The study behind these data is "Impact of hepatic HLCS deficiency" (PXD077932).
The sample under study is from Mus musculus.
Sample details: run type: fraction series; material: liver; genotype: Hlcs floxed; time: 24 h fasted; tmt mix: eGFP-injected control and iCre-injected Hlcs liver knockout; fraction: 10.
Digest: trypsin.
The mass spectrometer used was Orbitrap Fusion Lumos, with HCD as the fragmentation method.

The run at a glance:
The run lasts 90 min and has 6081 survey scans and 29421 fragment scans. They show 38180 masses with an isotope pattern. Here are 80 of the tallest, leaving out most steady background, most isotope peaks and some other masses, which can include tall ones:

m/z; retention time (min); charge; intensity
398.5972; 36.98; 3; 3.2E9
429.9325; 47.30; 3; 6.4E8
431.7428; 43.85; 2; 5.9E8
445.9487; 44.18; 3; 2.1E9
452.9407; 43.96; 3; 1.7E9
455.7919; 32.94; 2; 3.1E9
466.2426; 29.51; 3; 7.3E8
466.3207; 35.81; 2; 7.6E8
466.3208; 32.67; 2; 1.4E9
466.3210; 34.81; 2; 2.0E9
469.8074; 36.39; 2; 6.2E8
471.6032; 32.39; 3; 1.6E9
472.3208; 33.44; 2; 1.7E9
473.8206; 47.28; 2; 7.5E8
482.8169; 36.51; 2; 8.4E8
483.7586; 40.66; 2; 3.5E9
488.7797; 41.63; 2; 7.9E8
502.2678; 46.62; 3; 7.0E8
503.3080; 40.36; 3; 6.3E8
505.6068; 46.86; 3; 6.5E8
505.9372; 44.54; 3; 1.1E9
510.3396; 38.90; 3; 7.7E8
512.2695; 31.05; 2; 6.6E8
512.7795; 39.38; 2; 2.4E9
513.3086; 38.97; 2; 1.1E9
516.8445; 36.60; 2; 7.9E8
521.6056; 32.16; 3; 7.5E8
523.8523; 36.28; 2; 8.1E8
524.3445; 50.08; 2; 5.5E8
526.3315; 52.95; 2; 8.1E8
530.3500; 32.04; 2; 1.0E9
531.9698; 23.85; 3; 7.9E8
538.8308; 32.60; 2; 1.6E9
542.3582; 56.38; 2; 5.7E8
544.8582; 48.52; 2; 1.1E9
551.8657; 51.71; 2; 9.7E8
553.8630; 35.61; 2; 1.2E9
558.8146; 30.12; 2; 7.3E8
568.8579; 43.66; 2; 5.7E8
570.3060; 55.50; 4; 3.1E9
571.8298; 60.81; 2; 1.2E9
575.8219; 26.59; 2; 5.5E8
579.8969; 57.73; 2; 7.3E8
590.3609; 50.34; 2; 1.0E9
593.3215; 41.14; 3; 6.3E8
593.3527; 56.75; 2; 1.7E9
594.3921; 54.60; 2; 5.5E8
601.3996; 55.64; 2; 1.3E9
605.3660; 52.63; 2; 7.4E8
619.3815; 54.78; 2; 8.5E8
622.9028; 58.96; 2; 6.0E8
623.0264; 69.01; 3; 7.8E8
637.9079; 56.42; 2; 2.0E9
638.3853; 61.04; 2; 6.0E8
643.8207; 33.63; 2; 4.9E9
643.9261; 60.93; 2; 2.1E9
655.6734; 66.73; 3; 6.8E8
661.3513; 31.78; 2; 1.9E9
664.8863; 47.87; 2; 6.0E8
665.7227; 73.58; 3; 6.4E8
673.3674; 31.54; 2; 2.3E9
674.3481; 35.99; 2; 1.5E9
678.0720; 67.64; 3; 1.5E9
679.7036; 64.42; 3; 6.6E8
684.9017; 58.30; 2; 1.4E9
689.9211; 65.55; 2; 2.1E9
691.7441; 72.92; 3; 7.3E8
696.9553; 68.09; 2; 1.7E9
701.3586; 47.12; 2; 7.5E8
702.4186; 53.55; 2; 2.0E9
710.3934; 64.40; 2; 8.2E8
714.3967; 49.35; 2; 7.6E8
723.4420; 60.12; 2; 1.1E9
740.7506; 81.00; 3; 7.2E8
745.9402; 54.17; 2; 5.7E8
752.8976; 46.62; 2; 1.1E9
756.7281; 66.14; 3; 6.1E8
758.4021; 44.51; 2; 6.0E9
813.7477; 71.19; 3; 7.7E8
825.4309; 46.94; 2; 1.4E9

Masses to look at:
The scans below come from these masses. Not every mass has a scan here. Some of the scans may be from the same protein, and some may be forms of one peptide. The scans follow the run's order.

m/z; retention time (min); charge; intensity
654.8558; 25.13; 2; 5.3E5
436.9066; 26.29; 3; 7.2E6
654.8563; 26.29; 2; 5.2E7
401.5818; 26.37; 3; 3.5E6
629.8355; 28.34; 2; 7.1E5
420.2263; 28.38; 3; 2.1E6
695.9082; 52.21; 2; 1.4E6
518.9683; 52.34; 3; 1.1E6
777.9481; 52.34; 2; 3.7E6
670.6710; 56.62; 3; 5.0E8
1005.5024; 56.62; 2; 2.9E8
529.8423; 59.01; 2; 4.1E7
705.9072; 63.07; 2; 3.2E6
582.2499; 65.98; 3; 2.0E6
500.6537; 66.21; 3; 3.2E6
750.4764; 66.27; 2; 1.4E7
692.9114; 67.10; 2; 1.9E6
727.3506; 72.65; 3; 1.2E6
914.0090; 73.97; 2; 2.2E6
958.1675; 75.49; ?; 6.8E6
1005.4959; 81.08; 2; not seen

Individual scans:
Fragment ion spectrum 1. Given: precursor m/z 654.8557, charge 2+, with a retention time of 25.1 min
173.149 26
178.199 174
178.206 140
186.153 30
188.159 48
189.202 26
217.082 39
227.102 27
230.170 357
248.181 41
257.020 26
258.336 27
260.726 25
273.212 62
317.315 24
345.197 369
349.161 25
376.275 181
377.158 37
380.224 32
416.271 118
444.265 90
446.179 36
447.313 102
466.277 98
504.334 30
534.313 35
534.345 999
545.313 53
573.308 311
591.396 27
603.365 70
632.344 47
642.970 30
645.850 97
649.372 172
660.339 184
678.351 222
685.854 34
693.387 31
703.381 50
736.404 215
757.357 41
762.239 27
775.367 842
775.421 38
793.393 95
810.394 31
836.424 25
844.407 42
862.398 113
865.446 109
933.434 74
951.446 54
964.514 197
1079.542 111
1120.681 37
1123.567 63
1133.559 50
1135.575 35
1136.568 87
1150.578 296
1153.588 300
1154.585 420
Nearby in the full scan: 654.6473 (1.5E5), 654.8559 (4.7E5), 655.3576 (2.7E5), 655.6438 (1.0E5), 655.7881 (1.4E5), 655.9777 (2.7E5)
Matched peaks: 217.082 -> ES internal; 230.170 -> intact tag; 345.197 -> b1; 376.275 -> y1; 416.271 -> a2; 444.265 -> b2; 447.313 -> y2; 534.345 -> y3; 545.313 -> a3; 573.308 -> b3; 632.344 -> y4-NH3; 645.850 -> precursor-H2O++; 649.372 -> y4; 660.339 -> b4; 736.404 -> y5; 757.357 -> b5-H2O; 775.367 -> b5; 862.398 -> b6; 865.446 -> y6; 933.434 -> b7; 964.514 -> y7
ID: (+229.16)-DVESDSAK(+229.16) (confidence 99%)

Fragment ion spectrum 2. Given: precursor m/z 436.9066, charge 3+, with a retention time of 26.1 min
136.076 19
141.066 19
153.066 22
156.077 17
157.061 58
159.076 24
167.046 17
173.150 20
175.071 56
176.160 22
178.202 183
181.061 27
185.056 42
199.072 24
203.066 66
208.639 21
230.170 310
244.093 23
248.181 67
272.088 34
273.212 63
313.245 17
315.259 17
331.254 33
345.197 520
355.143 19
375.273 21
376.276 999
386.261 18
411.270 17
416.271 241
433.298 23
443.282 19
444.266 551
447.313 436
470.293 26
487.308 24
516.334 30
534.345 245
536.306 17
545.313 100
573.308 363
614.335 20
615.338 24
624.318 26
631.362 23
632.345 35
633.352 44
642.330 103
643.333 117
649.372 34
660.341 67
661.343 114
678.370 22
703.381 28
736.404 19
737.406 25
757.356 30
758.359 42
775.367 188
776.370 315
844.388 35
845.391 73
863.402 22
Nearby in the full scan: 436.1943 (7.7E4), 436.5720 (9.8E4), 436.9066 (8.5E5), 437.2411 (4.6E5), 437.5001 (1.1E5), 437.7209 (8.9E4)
The same neutral mass as scan 1, at another charge. Shared peaks include that scan's b3, b4, b5, y1, y2, y3, y4 and y5.
Matched peaks: 141.066 -> SA-H2O internal; 159.076 -> SA internal; 175.071 -> SD-CO internal; 185.056 -> SD-H2O internal; 203.066 -> SD internal; 230.170 -> intact tag; 345.197 -> b1; 376.276 -> y1; 416.271 -> a2; 444.266 -> b2; 447.313 -> y2; 516.334 -> y3-H2O; 534.345 -> y3; 545.313 -> a3; 573.308 -> b3; 631.362 -> y4-H2O; 632.345 -> y4-NH3; 642.330 -> b4-H2O; 649.372 -> y4; 660.341 -> b4; 736.404 -> y5; 757.356 -> b5-H2O; 775.367 -> b5; 844.388 -> b6-H2O
ID: (+229.16)-DVESDSAK(+229.16) (confidence 99%)

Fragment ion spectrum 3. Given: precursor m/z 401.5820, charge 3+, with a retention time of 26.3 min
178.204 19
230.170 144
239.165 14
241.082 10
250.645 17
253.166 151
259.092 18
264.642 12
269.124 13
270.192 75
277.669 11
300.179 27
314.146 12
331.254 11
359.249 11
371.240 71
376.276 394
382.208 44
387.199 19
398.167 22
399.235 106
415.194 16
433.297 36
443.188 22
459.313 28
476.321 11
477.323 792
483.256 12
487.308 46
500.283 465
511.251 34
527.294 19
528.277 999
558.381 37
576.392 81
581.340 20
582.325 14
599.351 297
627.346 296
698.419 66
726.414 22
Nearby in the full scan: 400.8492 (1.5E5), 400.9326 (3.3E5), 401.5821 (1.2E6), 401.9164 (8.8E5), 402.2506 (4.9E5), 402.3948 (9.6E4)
Matched peaks: 230.170 -> intact tag; 239.165 -> y2++; 241.082 -> EE-H2O internal; 253.166 -> b2-NH3; 259.092 -> EE internal; 264.642 -> b4++; 270.192 -> b2; 359.249 -> y1-NH3; 371.240 -> a3; 376.276 -> y1; 382.208 -> b3-NH3; 399.235 -> b3; 415.194 -> REE internal; 459.313 -> y2-H2O; 477.323 -> y2; 500.283 -> a4; 511.251 -> b4-NH3; 528.277 -> b4; 558.381 -> y3-H2O; 576.392 -> y3; 599.351 -> a5; 627.346 -> b5; 698.419 -> a6; 726.414 -> b6
ID: LREEVVTK(+229.16) (confidence 99%)

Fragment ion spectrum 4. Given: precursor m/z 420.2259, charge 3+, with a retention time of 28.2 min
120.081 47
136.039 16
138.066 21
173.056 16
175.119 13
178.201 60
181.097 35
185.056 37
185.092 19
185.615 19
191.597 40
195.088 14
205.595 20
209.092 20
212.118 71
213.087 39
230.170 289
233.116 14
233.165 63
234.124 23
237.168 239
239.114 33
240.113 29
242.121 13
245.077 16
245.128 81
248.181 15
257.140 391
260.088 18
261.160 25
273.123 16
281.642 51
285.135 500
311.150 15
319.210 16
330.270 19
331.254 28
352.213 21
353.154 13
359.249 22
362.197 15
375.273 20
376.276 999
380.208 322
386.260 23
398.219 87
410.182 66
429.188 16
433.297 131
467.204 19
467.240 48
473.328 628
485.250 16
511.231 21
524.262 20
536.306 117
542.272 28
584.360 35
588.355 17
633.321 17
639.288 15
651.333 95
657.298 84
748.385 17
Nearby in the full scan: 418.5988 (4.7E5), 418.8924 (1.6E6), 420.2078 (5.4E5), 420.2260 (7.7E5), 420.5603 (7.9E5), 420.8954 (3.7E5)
Matched peaks: 120.081 -> immonium F; 173.056 -> GD internal; 230.170 -> intact tag; 233.165 -> FI-CO internal; 234.124 -> b4-H2O++; 237.168 -> y2++; 245.077 -> DE internal; 257.140 -> a2; 260.088 -> SGD internal; 261.160 -> FI internal; 285.135 -> b2; 359.249 -> y1-NH3; 376.276 -> y1; 380.208 -> b3-H2O; 398.219 -> b3; 467.240 -> b4-H2O; 473.328 -> y2; 485.250 -> b4; 524.262 -> b5-H2O; 542.272 -> b5; 584.360 -> y3-H2O; 639.288 -> b6-H2O; 657.298 -> b6
ID: HFISGDEPK(+229.16) (confidence 99%)

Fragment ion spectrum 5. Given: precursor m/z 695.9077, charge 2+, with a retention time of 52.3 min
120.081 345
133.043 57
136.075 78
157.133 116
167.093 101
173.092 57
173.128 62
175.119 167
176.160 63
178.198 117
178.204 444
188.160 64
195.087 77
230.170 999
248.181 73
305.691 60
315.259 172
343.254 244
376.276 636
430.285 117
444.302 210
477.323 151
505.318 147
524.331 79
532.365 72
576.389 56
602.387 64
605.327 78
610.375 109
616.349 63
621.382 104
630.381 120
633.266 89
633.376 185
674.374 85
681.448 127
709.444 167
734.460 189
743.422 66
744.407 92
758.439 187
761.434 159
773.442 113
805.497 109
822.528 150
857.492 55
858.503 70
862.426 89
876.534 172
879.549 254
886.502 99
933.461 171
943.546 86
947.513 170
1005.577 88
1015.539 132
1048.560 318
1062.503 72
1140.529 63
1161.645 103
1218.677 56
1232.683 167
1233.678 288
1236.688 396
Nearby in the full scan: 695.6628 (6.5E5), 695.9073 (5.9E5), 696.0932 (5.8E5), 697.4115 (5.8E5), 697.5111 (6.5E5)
Matched peaks: 230.170 -> intact tag; 315.259 -> a1; 343.254 -> b1; 376.276 -> y1; 444.302 -> b2; 505.318 -> y2; 602.387 -> a3; 616.349 -> y3-NH3; 630.381 -> b3; 633.376 -> y3; 743.422 -> y4-H2O; 744.407 -> y4-NH3; 758.439 -> b4; 761.434 -> y4; 858.503 -> a5; 886.502 -> b5; 947.513 -> y5; 1015.539 -> b6; 1048.560 -> y6
ID: (+229.16)-LTWQQEK(+229.16) (confidence 99%)

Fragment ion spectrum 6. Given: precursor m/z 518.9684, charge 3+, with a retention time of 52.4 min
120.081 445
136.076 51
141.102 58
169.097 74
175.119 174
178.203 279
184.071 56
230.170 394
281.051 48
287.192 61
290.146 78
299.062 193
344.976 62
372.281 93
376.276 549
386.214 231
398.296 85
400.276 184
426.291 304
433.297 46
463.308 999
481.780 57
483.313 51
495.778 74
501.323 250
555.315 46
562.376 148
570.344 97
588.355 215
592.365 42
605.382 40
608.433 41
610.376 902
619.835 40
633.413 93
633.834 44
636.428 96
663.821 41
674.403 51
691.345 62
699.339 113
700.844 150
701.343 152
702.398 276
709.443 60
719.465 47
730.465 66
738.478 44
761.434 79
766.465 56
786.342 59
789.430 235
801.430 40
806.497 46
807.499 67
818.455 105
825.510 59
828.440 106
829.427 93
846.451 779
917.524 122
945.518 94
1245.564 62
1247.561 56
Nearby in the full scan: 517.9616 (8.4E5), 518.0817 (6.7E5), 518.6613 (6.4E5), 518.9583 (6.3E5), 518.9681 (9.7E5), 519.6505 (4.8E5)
Matched peaks: 120.081 -> immonium F; 230.170 -> intact tag; 287.192 -> b1; 372.281 -> a2; 376.276 -> y1; 400.276 -> b2; 463.308 -> y2; 483.313 -> b3-H2O; 501.323 -> b3; 570.344 -> b4-H2O; 588.355 -> b4; 592.365 -> y3-H2O; 610.376 -> y3; 674.403 -> a5; 702.398 -> b5; 709.443 -> y4; 761.434 -> a6; 766.465 -> y5; 789.430 -> b6; 818.455 -> a7; 828.440 -> b7-H2O; 829.427 -> b7-NH3; 846.451 -> b7; 917.524 -> a8; 945.518 -> b8
ID: (+229.16)-GITSNSGVFSK(+229.16) (confidence 99%)

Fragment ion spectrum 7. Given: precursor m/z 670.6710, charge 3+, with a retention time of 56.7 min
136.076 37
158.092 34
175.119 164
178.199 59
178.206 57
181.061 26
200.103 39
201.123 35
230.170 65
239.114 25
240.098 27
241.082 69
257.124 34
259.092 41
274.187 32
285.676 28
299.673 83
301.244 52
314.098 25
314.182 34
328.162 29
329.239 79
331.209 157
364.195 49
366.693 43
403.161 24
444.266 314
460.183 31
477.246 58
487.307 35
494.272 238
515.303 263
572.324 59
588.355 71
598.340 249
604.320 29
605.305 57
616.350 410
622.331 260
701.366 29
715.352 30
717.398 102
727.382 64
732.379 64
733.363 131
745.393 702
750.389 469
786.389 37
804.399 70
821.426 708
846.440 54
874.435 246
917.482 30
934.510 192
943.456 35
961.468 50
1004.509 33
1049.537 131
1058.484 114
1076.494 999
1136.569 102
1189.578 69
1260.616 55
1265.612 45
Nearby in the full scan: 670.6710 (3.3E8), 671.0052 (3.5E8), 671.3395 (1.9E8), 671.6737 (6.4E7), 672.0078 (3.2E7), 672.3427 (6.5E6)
Matched peaks: 136.076 -> immonium Y; 158.092 -> y1-NH3; 175.119 -> y1; 200.103 -> AQ internal; 230.170 -> intact tag; 241.082 -> EE-H2O internal; 257.124 -> QQ internal; 259.092 -> EE internal; 274.187 -> y2; 301.244 -> a1; 314.182 -> y3-NH3; 328.162 -> AQQ internal; 329.239 -> b1; 331.209 -> y3; 444.266 -> b2; 477.246 -> y4-NH3; 487.307 -> a3; 494.272 -> y4; 515.303 -> b3; 588.355 -> a4; 598.340 -> b4-H2O; 605.305 -> y5-NH3; 616.350 -> b4; 622.331 -> y5; 717.398 -> a5; 727.382 -> b5-H2O; 733.363 -> y6-NH3; 745.393 -> b5; 750.389 -> y6; 804.399 -> y7-NH3; 821.426 -> y7; 846.440 -> a6; 874.435 -> b6; 917.482 -> y8-NH3; 934.510 -> y8; 943.456 -> b7-H2O; 961.468 -> b7; 1049.537 -> y9; 1058.484 -> b8-H2O; 1076.494 -> b8; 1136.569 -> y10; 1189.578 -> b9; 1260.616 -> b10; 1265.612 -> y11
ID: (+229.16)-VDATEESDLAQQYGVR (confidence 99%)

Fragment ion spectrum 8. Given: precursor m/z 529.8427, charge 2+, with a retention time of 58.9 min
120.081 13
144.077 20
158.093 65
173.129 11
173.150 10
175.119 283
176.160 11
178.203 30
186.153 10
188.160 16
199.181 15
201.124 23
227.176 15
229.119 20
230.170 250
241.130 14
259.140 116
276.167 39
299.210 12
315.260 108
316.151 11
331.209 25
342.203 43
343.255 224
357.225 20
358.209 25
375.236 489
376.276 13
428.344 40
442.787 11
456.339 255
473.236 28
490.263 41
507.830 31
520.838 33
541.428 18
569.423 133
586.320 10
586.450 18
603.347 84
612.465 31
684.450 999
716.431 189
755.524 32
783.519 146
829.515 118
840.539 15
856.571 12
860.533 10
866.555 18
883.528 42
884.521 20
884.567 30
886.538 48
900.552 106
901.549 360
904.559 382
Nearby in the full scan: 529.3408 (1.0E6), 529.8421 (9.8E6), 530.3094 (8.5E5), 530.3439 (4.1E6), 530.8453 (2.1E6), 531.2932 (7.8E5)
Matched peaks: 158.093 -> y1-NH3; 173.129 -> VT-CO internal; 175.119 -> y1; 199.181 -> II-CO internal; 201.124 -> VT internal; 227.176 -> II internal; 229.119 -> ID internal; 230.170 -> intact tag; 259.140 -> y2-NH3; 276.167 -> y2; 315.260 -> a1; 316.151 -> DVT internal; 342.203 -> IID internal; 343.255 -> b1; 357.225 -> y3-H2O; 358.209 -> y3-NH3; 375.236 -> y3; 428.344 -> a2; 456.339 -> b2; 473.236 -> y4-NH3; 490.263 -> y4; 520.838 -> precursor-H2O++; 541.428 -> a3; 569.423 -> b3; 586.320 -> y5-NH3; 603.347 -> y5; 684.450 -> b4; 716.431 -> y6; 755.524 -> a5; 783.519 -> b5; 856.571 -> a6; 866.555 -> b6-H2O; 884.567 -> b6
ID: (+229.16)-LIIDVTR (confidence 99%)

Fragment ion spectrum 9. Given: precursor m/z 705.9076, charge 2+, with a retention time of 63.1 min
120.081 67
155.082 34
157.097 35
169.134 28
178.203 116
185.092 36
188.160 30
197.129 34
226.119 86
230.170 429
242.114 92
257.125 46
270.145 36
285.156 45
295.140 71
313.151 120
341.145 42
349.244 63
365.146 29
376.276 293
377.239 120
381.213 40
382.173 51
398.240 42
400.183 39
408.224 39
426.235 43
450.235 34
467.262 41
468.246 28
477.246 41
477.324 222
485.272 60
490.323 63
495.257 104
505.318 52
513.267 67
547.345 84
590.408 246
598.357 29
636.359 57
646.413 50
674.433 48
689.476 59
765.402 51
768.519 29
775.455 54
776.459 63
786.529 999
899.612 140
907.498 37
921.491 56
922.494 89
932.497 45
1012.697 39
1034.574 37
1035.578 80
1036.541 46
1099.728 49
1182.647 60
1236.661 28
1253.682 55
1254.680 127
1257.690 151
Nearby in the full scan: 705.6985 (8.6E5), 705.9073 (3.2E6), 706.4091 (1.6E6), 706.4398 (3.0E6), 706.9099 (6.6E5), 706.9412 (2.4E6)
Matched peaks: 120.081 -> immonium F; 230.170 -> intact tag; 349.244 -> a1; 376.276 -> y1; 377.239 -> b1; 490.323 -> b2; 505.318 -> y2; 547.345 -> b3; 636.359 -> y3; 646.413 -> b4; 765.402 -> y4; 775.455 -> b5; 921.491 -> y6; 1034.574 -> y7
ID: (+229.16)-FLGVEMEK(+229.16) (confidence 99%)

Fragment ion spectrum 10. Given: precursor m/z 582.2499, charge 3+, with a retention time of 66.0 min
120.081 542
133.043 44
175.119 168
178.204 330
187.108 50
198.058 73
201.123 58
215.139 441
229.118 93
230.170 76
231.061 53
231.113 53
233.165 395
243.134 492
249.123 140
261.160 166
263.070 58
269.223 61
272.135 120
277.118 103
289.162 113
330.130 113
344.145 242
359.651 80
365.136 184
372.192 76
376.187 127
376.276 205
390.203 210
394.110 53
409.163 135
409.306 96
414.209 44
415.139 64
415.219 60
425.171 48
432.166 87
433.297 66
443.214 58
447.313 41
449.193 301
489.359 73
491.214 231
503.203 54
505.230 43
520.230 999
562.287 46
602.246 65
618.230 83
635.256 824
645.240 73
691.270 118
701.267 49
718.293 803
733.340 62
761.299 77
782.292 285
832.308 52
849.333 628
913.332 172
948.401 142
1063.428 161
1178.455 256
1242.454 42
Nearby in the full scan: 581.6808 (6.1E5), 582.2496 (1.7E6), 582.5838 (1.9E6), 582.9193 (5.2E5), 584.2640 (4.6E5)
Matched peaks: 120.081 -> immonium F; 133.043 -> immonium C(cam); 175.119 -> y1; 201.123 -> LD-CO internal; 215.139 -> a2; 229.118 -> LD internal; 231.061 -> DD internal; 233.165 -> FL-CO internal; 243.134 -> b2; 249.123 -> EF-CO internal; 261.160 -> FL internal; 263.070 -> M(+15.99)D internal; 272.135 -> y2-NH3; 277.118 -> EF internal; 289.162 -> y2; 330.130 -> DDV internal; 344.145 -> LDD internal; 372.192 -> b3-H2O; 376.187 -> FLD internal; 390.203 -> b3; 394.110 -> MM(+15.99)D internal; 432.166 -> y3-NH3; 443.214 -> LDDV internal; 449.193 -> y3; 491.214 -> FLDD internal; 503.203 -> y4-NH3; 505.230 -> EFLD internal; 520.230 -> y4; 618.230 -> y5-NH3; 635.256 -> y5; 718.293 -> y6-CH4SO; 733.340 -> b6; 782.292 -> y6; 849.333 -> y7-CH4SO; 913.332 -> y7; 948.401 -> y8-CH4SO; 1063.428 -> y9-CH4SO; 1178.455 -> y10-CH4SO; 1242.454 -> y10
ID: IEFLDDVMM(+15.99)DAC(+57.02)NR (confidence 98%)

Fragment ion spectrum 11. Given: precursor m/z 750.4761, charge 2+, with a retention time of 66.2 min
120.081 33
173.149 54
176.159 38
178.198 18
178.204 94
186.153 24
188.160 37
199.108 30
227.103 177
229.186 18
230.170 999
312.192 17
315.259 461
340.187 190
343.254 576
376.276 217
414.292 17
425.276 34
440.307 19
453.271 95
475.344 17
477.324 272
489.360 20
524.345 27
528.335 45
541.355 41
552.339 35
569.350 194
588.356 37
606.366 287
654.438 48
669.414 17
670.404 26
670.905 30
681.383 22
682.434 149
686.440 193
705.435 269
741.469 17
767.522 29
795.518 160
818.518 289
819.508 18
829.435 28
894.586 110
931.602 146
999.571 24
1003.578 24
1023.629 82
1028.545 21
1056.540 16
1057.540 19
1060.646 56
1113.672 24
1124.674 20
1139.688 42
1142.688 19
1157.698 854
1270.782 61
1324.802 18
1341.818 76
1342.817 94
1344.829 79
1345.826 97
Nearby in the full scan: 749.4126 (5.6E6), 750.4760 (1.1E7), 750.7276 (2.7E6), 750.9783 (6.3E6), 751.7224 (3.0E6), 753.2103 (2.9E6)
Matched peaks: 199.108 -> PE-CO internal; 227.103 -> PE internal; 230.170 -> intact tag; 315.259 -> a1; 340.187 -> PEI internal; 343.254 -> b1; 376.276 -> y1; 440.307 -> b2; 453.271 -> PEIL internal; 477.324 -> y2; 541.355 -> a3; 552.339 -> PEILV internal; 569.350 -> b3; 588.356 -> y3-H2O; 606.366 -> y3; 654.438 -> a4; 681.383 -> PEILVE internal; 682.434 -> b4; 705.435 -> y4; 741.469 -> precursor-H2O++; 767.522 -> a5; 795.518 -> b5; 818.518 -> y5; 894.586 -> b6; 931.602 -> y6; 1023.629 -> b7; 1060.646 -> y7; 1124.674 -> b8; 1139.688 -> y8-H2O; 1157.698 -> y8
ID: (+229.16)-LPEILVETK(+229.16) (confidence 99%)

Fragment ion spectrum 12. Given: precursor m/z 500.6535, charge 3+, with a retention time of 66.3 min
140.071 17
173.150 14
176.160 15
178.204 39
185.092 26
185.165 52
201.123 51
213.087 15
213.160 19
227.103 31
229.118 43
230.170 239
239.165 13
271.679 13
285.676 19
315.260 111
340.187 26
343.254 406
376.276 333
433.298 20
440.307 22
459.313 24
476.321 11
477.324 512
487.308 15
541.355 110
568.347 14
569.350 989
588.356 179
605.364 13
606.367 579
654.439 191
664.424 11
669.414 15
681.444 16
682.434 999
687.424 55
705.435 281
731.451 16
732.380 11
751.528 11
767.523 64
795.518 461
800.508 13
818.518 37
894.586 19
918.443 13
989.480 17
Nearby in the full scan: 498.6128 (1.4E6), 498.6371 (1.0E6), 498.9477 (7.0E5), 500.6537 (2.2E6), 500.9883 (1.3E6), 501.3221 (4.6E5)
The same neutral mass as scan 11, in a different charge state and at about the same time. Recurring here: scan 11's b4, b5, b6, y1, y2, y3, y4 and y5.
Matched peaks: 185.165 -> LV-CO internal; 201.123 -> VE-CO internal; 213.160 -> LV internal; 227.103 -> PE internal; 229.118 -> VE internal; 230.170 -> intact tag; 239.165 -> y2++; 315.260 -> a1; 340.187 -> PEI internal; 343.254 -> b1; 376.276 -> y1; 440.307 -> b2; 459.313 -> y2-H2O; 477.324 -> y2; 541.355 -> a3; 569.350 -> b3; 588.356 -> y3-H2O; 606.367 -> y3; 654.439 -> a4; 664.424 -> b4-H2O; 682.434 -> b4; 687.424 -> y4-H2O; 705.435 -> y4; 767.523 -> a5; 795.518 -> b5; 800.508 -> y5-H2O; 818.518 -> y5; 894.586 -> b6
ID: (+229.16)-LPEILVETK(+229.16) (confidence 99%)

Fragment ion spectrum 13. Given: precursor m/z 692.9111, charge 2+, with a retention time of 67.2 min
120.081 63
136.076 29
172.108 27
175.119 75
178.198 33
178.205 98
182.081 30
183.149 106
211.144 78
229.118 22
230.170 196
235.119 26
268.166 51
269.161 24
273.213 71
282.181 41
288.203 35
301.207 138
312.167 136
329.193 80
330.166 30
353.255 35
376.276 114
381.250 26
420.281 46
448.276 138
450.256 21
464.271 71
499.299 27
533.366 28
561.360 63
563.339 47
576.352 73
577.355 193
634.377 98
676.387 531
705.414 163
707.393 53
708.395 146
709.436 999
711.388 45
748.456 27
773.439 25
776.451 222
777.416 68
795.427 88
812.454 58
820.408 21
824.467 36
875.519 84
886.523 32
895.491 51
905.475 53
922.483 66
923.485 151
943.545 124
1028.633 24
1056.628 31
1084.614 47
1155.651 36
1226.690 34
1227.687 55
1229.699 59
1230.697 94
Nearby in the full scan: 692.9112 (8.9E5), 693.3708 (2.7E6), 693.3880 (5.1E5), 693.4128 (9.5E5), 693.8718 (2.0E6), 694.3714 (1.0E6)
Matched peaks: 120.081 -> immonium F; 175.119 -> y1; 183.149 -> PL-CO internal; 211.144 -> PL internal; 229.118 -> ID internal; 230.170 -> intact tag; 268.166 -> PLG internal; 273.213 -> a1; 301.207 -> b1; 312.167 -> y3-NH3; 329.193 -> y3; 381.250 -> PLGL internal; 420.281 -> a2; 448.276 -> b2; 499.299 -> y5; 533.366 -> a3; 561.360 -> b3; 676.387 -> b4; 709.436 -> y7; 773.439 -> b5; 824.467 -> y8; 886.523 -> b6; 943.545 -> b7; 1028.633 -> a8; 1056.628 -> b8; 1084.614 -> y10
ID: (+229.16)-AFIDPLGLPGR (confidence 99%)

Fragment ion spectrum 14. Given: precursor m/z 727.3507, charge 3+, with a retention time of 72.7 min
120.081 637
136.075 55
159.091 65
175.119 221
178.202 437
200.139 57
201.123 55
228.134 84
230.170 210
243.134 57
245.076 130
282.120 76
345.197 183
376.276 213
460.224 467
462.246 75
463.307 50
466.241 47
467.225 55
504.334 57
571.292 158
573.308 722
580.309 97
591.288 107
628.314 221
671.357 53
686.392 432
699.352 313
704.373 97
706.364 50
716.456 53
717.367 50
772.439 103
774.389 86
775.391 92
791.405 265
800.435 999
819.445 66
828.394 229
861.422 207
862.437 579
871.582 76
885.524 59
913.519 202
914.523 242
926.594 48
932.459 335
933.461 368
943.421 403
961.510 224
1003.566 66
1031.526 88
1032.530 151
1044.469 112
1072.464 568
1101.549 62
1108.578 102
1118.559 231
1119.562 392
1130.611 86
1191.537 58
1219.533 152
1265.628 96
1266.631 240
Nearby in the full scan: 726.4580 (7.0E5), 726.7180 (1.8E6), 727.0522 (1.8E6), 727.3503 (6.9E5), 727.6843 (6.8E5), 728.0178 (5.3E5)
Matched peaks: 120.081 -> immonium F; 159.091 -> immonium W; 175.119 -> y1; 230.170 -> intact tag; 345.197 -> b1; 462.246 -> y3; 571.292 -> b3; 591.288 -> y4; 628.314 -> b4; 671.357 -> a5; 699.352 -> b5; 704.373 -> y5; 791.405 -> y6; 828.394 -> b6; 862.437 -> y7; 943.421 -> b7; 961.510 -> y8; 1044.469 -> a8; 1072.464 -> b8; 1108.578 -> y9; 1191.537 -> a9; 1219.533 -> b9
ID: (+229.16)-DPEGAEDEFVASIETWR (confidence 99%)

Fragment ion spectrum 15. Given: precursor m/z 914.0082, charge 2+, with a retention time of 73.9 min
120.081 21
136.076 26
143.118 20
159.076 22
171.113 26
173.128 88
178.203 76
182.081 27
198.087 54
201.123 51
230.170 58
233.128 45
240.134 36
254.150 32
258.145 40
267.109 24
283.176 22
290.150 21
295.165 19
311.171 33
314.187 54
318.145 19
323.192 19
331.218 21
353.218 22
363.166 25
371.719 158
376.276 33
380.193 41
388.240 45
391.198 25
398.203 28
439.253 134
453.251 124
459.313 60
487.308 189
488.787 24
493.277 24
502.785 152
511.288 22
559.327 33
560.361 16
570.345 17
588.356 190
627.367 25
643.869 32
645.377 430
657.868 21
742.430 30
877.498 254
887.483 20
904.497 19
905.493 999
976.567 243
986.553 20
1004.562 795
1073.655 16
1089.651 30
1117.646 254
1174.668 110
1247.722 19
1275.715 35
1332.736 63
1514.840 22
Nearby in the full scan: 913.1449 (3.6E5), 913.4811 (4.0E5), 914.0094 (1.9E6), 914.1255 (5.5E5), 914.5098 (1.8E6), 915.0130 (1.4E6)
Matched peaks: 136.076 -> immonium Y; 143.118 -> LG-CO internal; 159.076 -> TG internal; 171.113 -> LG internal; 173.128 -> VT-CO internal; 182.081 -> y1; 201.123 -> VT internal; 230.170 -> intact tag; 240.134 -> GVT-H2O internal; 258.145 -> GVT internal; 295.165 -> y2; 318.145 -> GPY internal; 331.218 -> b1; 388.240 -> b2; 459.313 -> a3; 487.308 -> b3; 560.361 -> a4; 570.345 -> b4-H2O; 588.356 -> b4; 627.367 -> b5-H2O; 645.377 -> b5; 742.430 -> b6; 877.498 -> a7; 887.483 -> b7-H2O; 905.493 -> b7; 976.567 -> a8; 986.553 -> b8-H2O; 1004.562 -> b8; 1089.651 -> a9; 1117.646 -> b9; 1174.668 -> b10; 1247.722 -> a11; 1275.715 -> b11; 1332.736 -> b12; 1514.840 -> b14-H2O
ID: (+229.16)-TGVTGPYVLGTGLSLY (confidence 99%)

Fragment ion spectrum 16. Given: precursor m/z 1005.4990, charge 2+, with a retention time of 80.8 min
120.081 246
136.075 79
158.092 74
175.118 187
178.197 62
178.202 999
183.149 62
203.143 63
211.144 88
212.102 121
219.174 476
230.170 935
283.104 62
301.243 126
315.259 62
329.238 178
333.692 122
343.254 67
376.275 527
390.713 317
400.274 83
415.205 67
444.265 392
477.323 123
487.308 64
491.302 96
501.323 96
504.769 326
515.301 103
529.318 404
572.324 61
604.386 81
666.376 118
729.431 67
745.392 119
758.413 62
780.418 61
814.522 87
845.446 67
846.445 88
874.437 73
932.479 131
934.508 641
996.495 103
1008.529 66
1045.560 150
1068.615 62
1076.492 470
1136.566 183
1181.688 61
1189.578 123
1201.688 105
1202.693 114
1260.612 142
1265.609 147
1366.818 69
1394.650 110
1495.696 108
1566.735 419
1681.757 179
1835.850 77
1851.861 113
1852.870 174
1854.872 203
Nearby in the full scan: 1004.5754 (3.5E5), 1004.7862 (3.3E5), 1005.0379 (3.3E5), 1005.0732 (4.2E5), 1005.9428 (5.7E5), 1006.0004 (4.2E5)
Same neutral mass as scan 7, in a different charge state, but 24 min later. The peaks in common include scan 7's b6, b8, b9, b10, y1, y8, y10 and y11.
Matched peaks: 136.075 -> immonium Y; 158.092 -> y1-NH3; 175.118 -> y1; 230.170 -> intact tag; 301.243 -> a1; 329.238 -> b1; 444.265 -> b2; 487.308 -> a3; 515.301 -> b3; 745.392 -> b5; 874.437 -> b6; 934.508 -> y8; 996.495 -> precursor-H2O++; 1076.492 -> b8; 1136.566 -> y10; 1189.578 -> b9; 1260.612 -> b10; 1265.609 -> y11; 1394.650 -> y12; 1495.696 -> y13; 1566.735 -> y14; 1681.757 -> y15
ID: (+229.16)-VDATEESDLAQQYGVR (confidence 99%)

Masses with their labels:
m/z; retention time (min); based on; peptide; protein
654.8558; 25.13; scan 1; (+229.16)-DVESDSAK(+229.16); P4hb
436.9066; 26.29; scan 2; (+229.16)-DVESDSAK(+229.16); P4hb
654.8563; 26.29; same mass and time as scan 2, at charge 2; (+229.16)-DVESDSAK(+229.16); P4hb
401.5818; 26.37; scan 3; LREEVVTK(+229.16); Iqgap2
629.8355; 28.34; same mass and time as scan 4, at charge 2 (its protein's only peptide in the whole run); HFISGDEPK(+229.16); Cnp (rests on one peptide)
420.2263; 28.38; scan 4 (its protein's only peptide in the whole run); HFISGDEPK(+229.16); Cnp (rests on one peptide)
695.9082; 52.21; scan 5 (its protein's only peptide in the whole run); (+229.16)-LTWQQEK(+229.16); Ifi44 (rests on one peptide)
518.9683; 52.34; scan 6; (+229.16)-GITSNSGVFSK(+229.16); P4hb
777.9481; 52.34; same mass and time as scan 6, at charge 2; (+229.16)-GITSNSGVFSK(+229.16); P4hb
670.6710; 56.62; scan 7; (+229.16)-VDATEESDLAQQYGVR; P4hb
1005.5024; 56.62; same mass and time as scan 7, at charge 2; (+229.16)-VDATEESDLAQQYGVR; P4hb
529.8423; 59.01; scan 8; (+229.16)-LIIDVTR; Iqgap2
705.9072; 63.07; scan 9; (+229.16)-FLGVEMEK(+229.16); Iqgap2
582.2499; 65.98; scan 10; IEFLDDVMM(+15.99)DAC(+57.02)NR; Ldhd
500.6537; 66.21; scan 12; (+229.16)-LPEILVETK(+229.16); Ldhd
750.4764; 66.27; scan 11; (+229.16)-LPEILVETK(+229.16); Ldhd
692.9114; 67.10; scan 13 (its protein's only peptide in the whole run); (+229.16)-AFIDPLGLPGR; Naalad2 (or a close relative) (rests on one peptide)
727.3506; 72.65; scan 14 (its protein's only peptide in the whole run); (+229.16)-DPEGAEDEFVASIETWR; Abhd4 (rests on one peptide)
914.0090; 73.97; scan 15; (+229.16)-TGVTGPYVLGTGLSLY; Atp5pb
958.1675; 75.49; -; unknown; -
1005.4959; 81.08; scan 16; (+229.16)-VDATEESDLAQQYGVR; P4hb

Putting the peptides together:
- Scans 1, 2, 6, 7 and 16: 3 peptides of Protein disulfide-isomerase (P4hb, P09103). These scans cover residues 84-99, 165-172 and 187-197 of its 509 residues.
- Scans 3, 8 and 9: 3 peptides of Ras GTPase-activating-like protein IQGAP2 (Iqgap2, Q3UQ44). These scans cover residues 807-814, 1306-1312 and 1525-1532 of its 1575 residues.
- Scans 10, 11 and 12: 2 peptides of Probable D-lactate dehydrogenase, mitochondrial (Ldhd, Q7TNG8). These scans cover residues 276-289 and 375-383 of its 484 residues.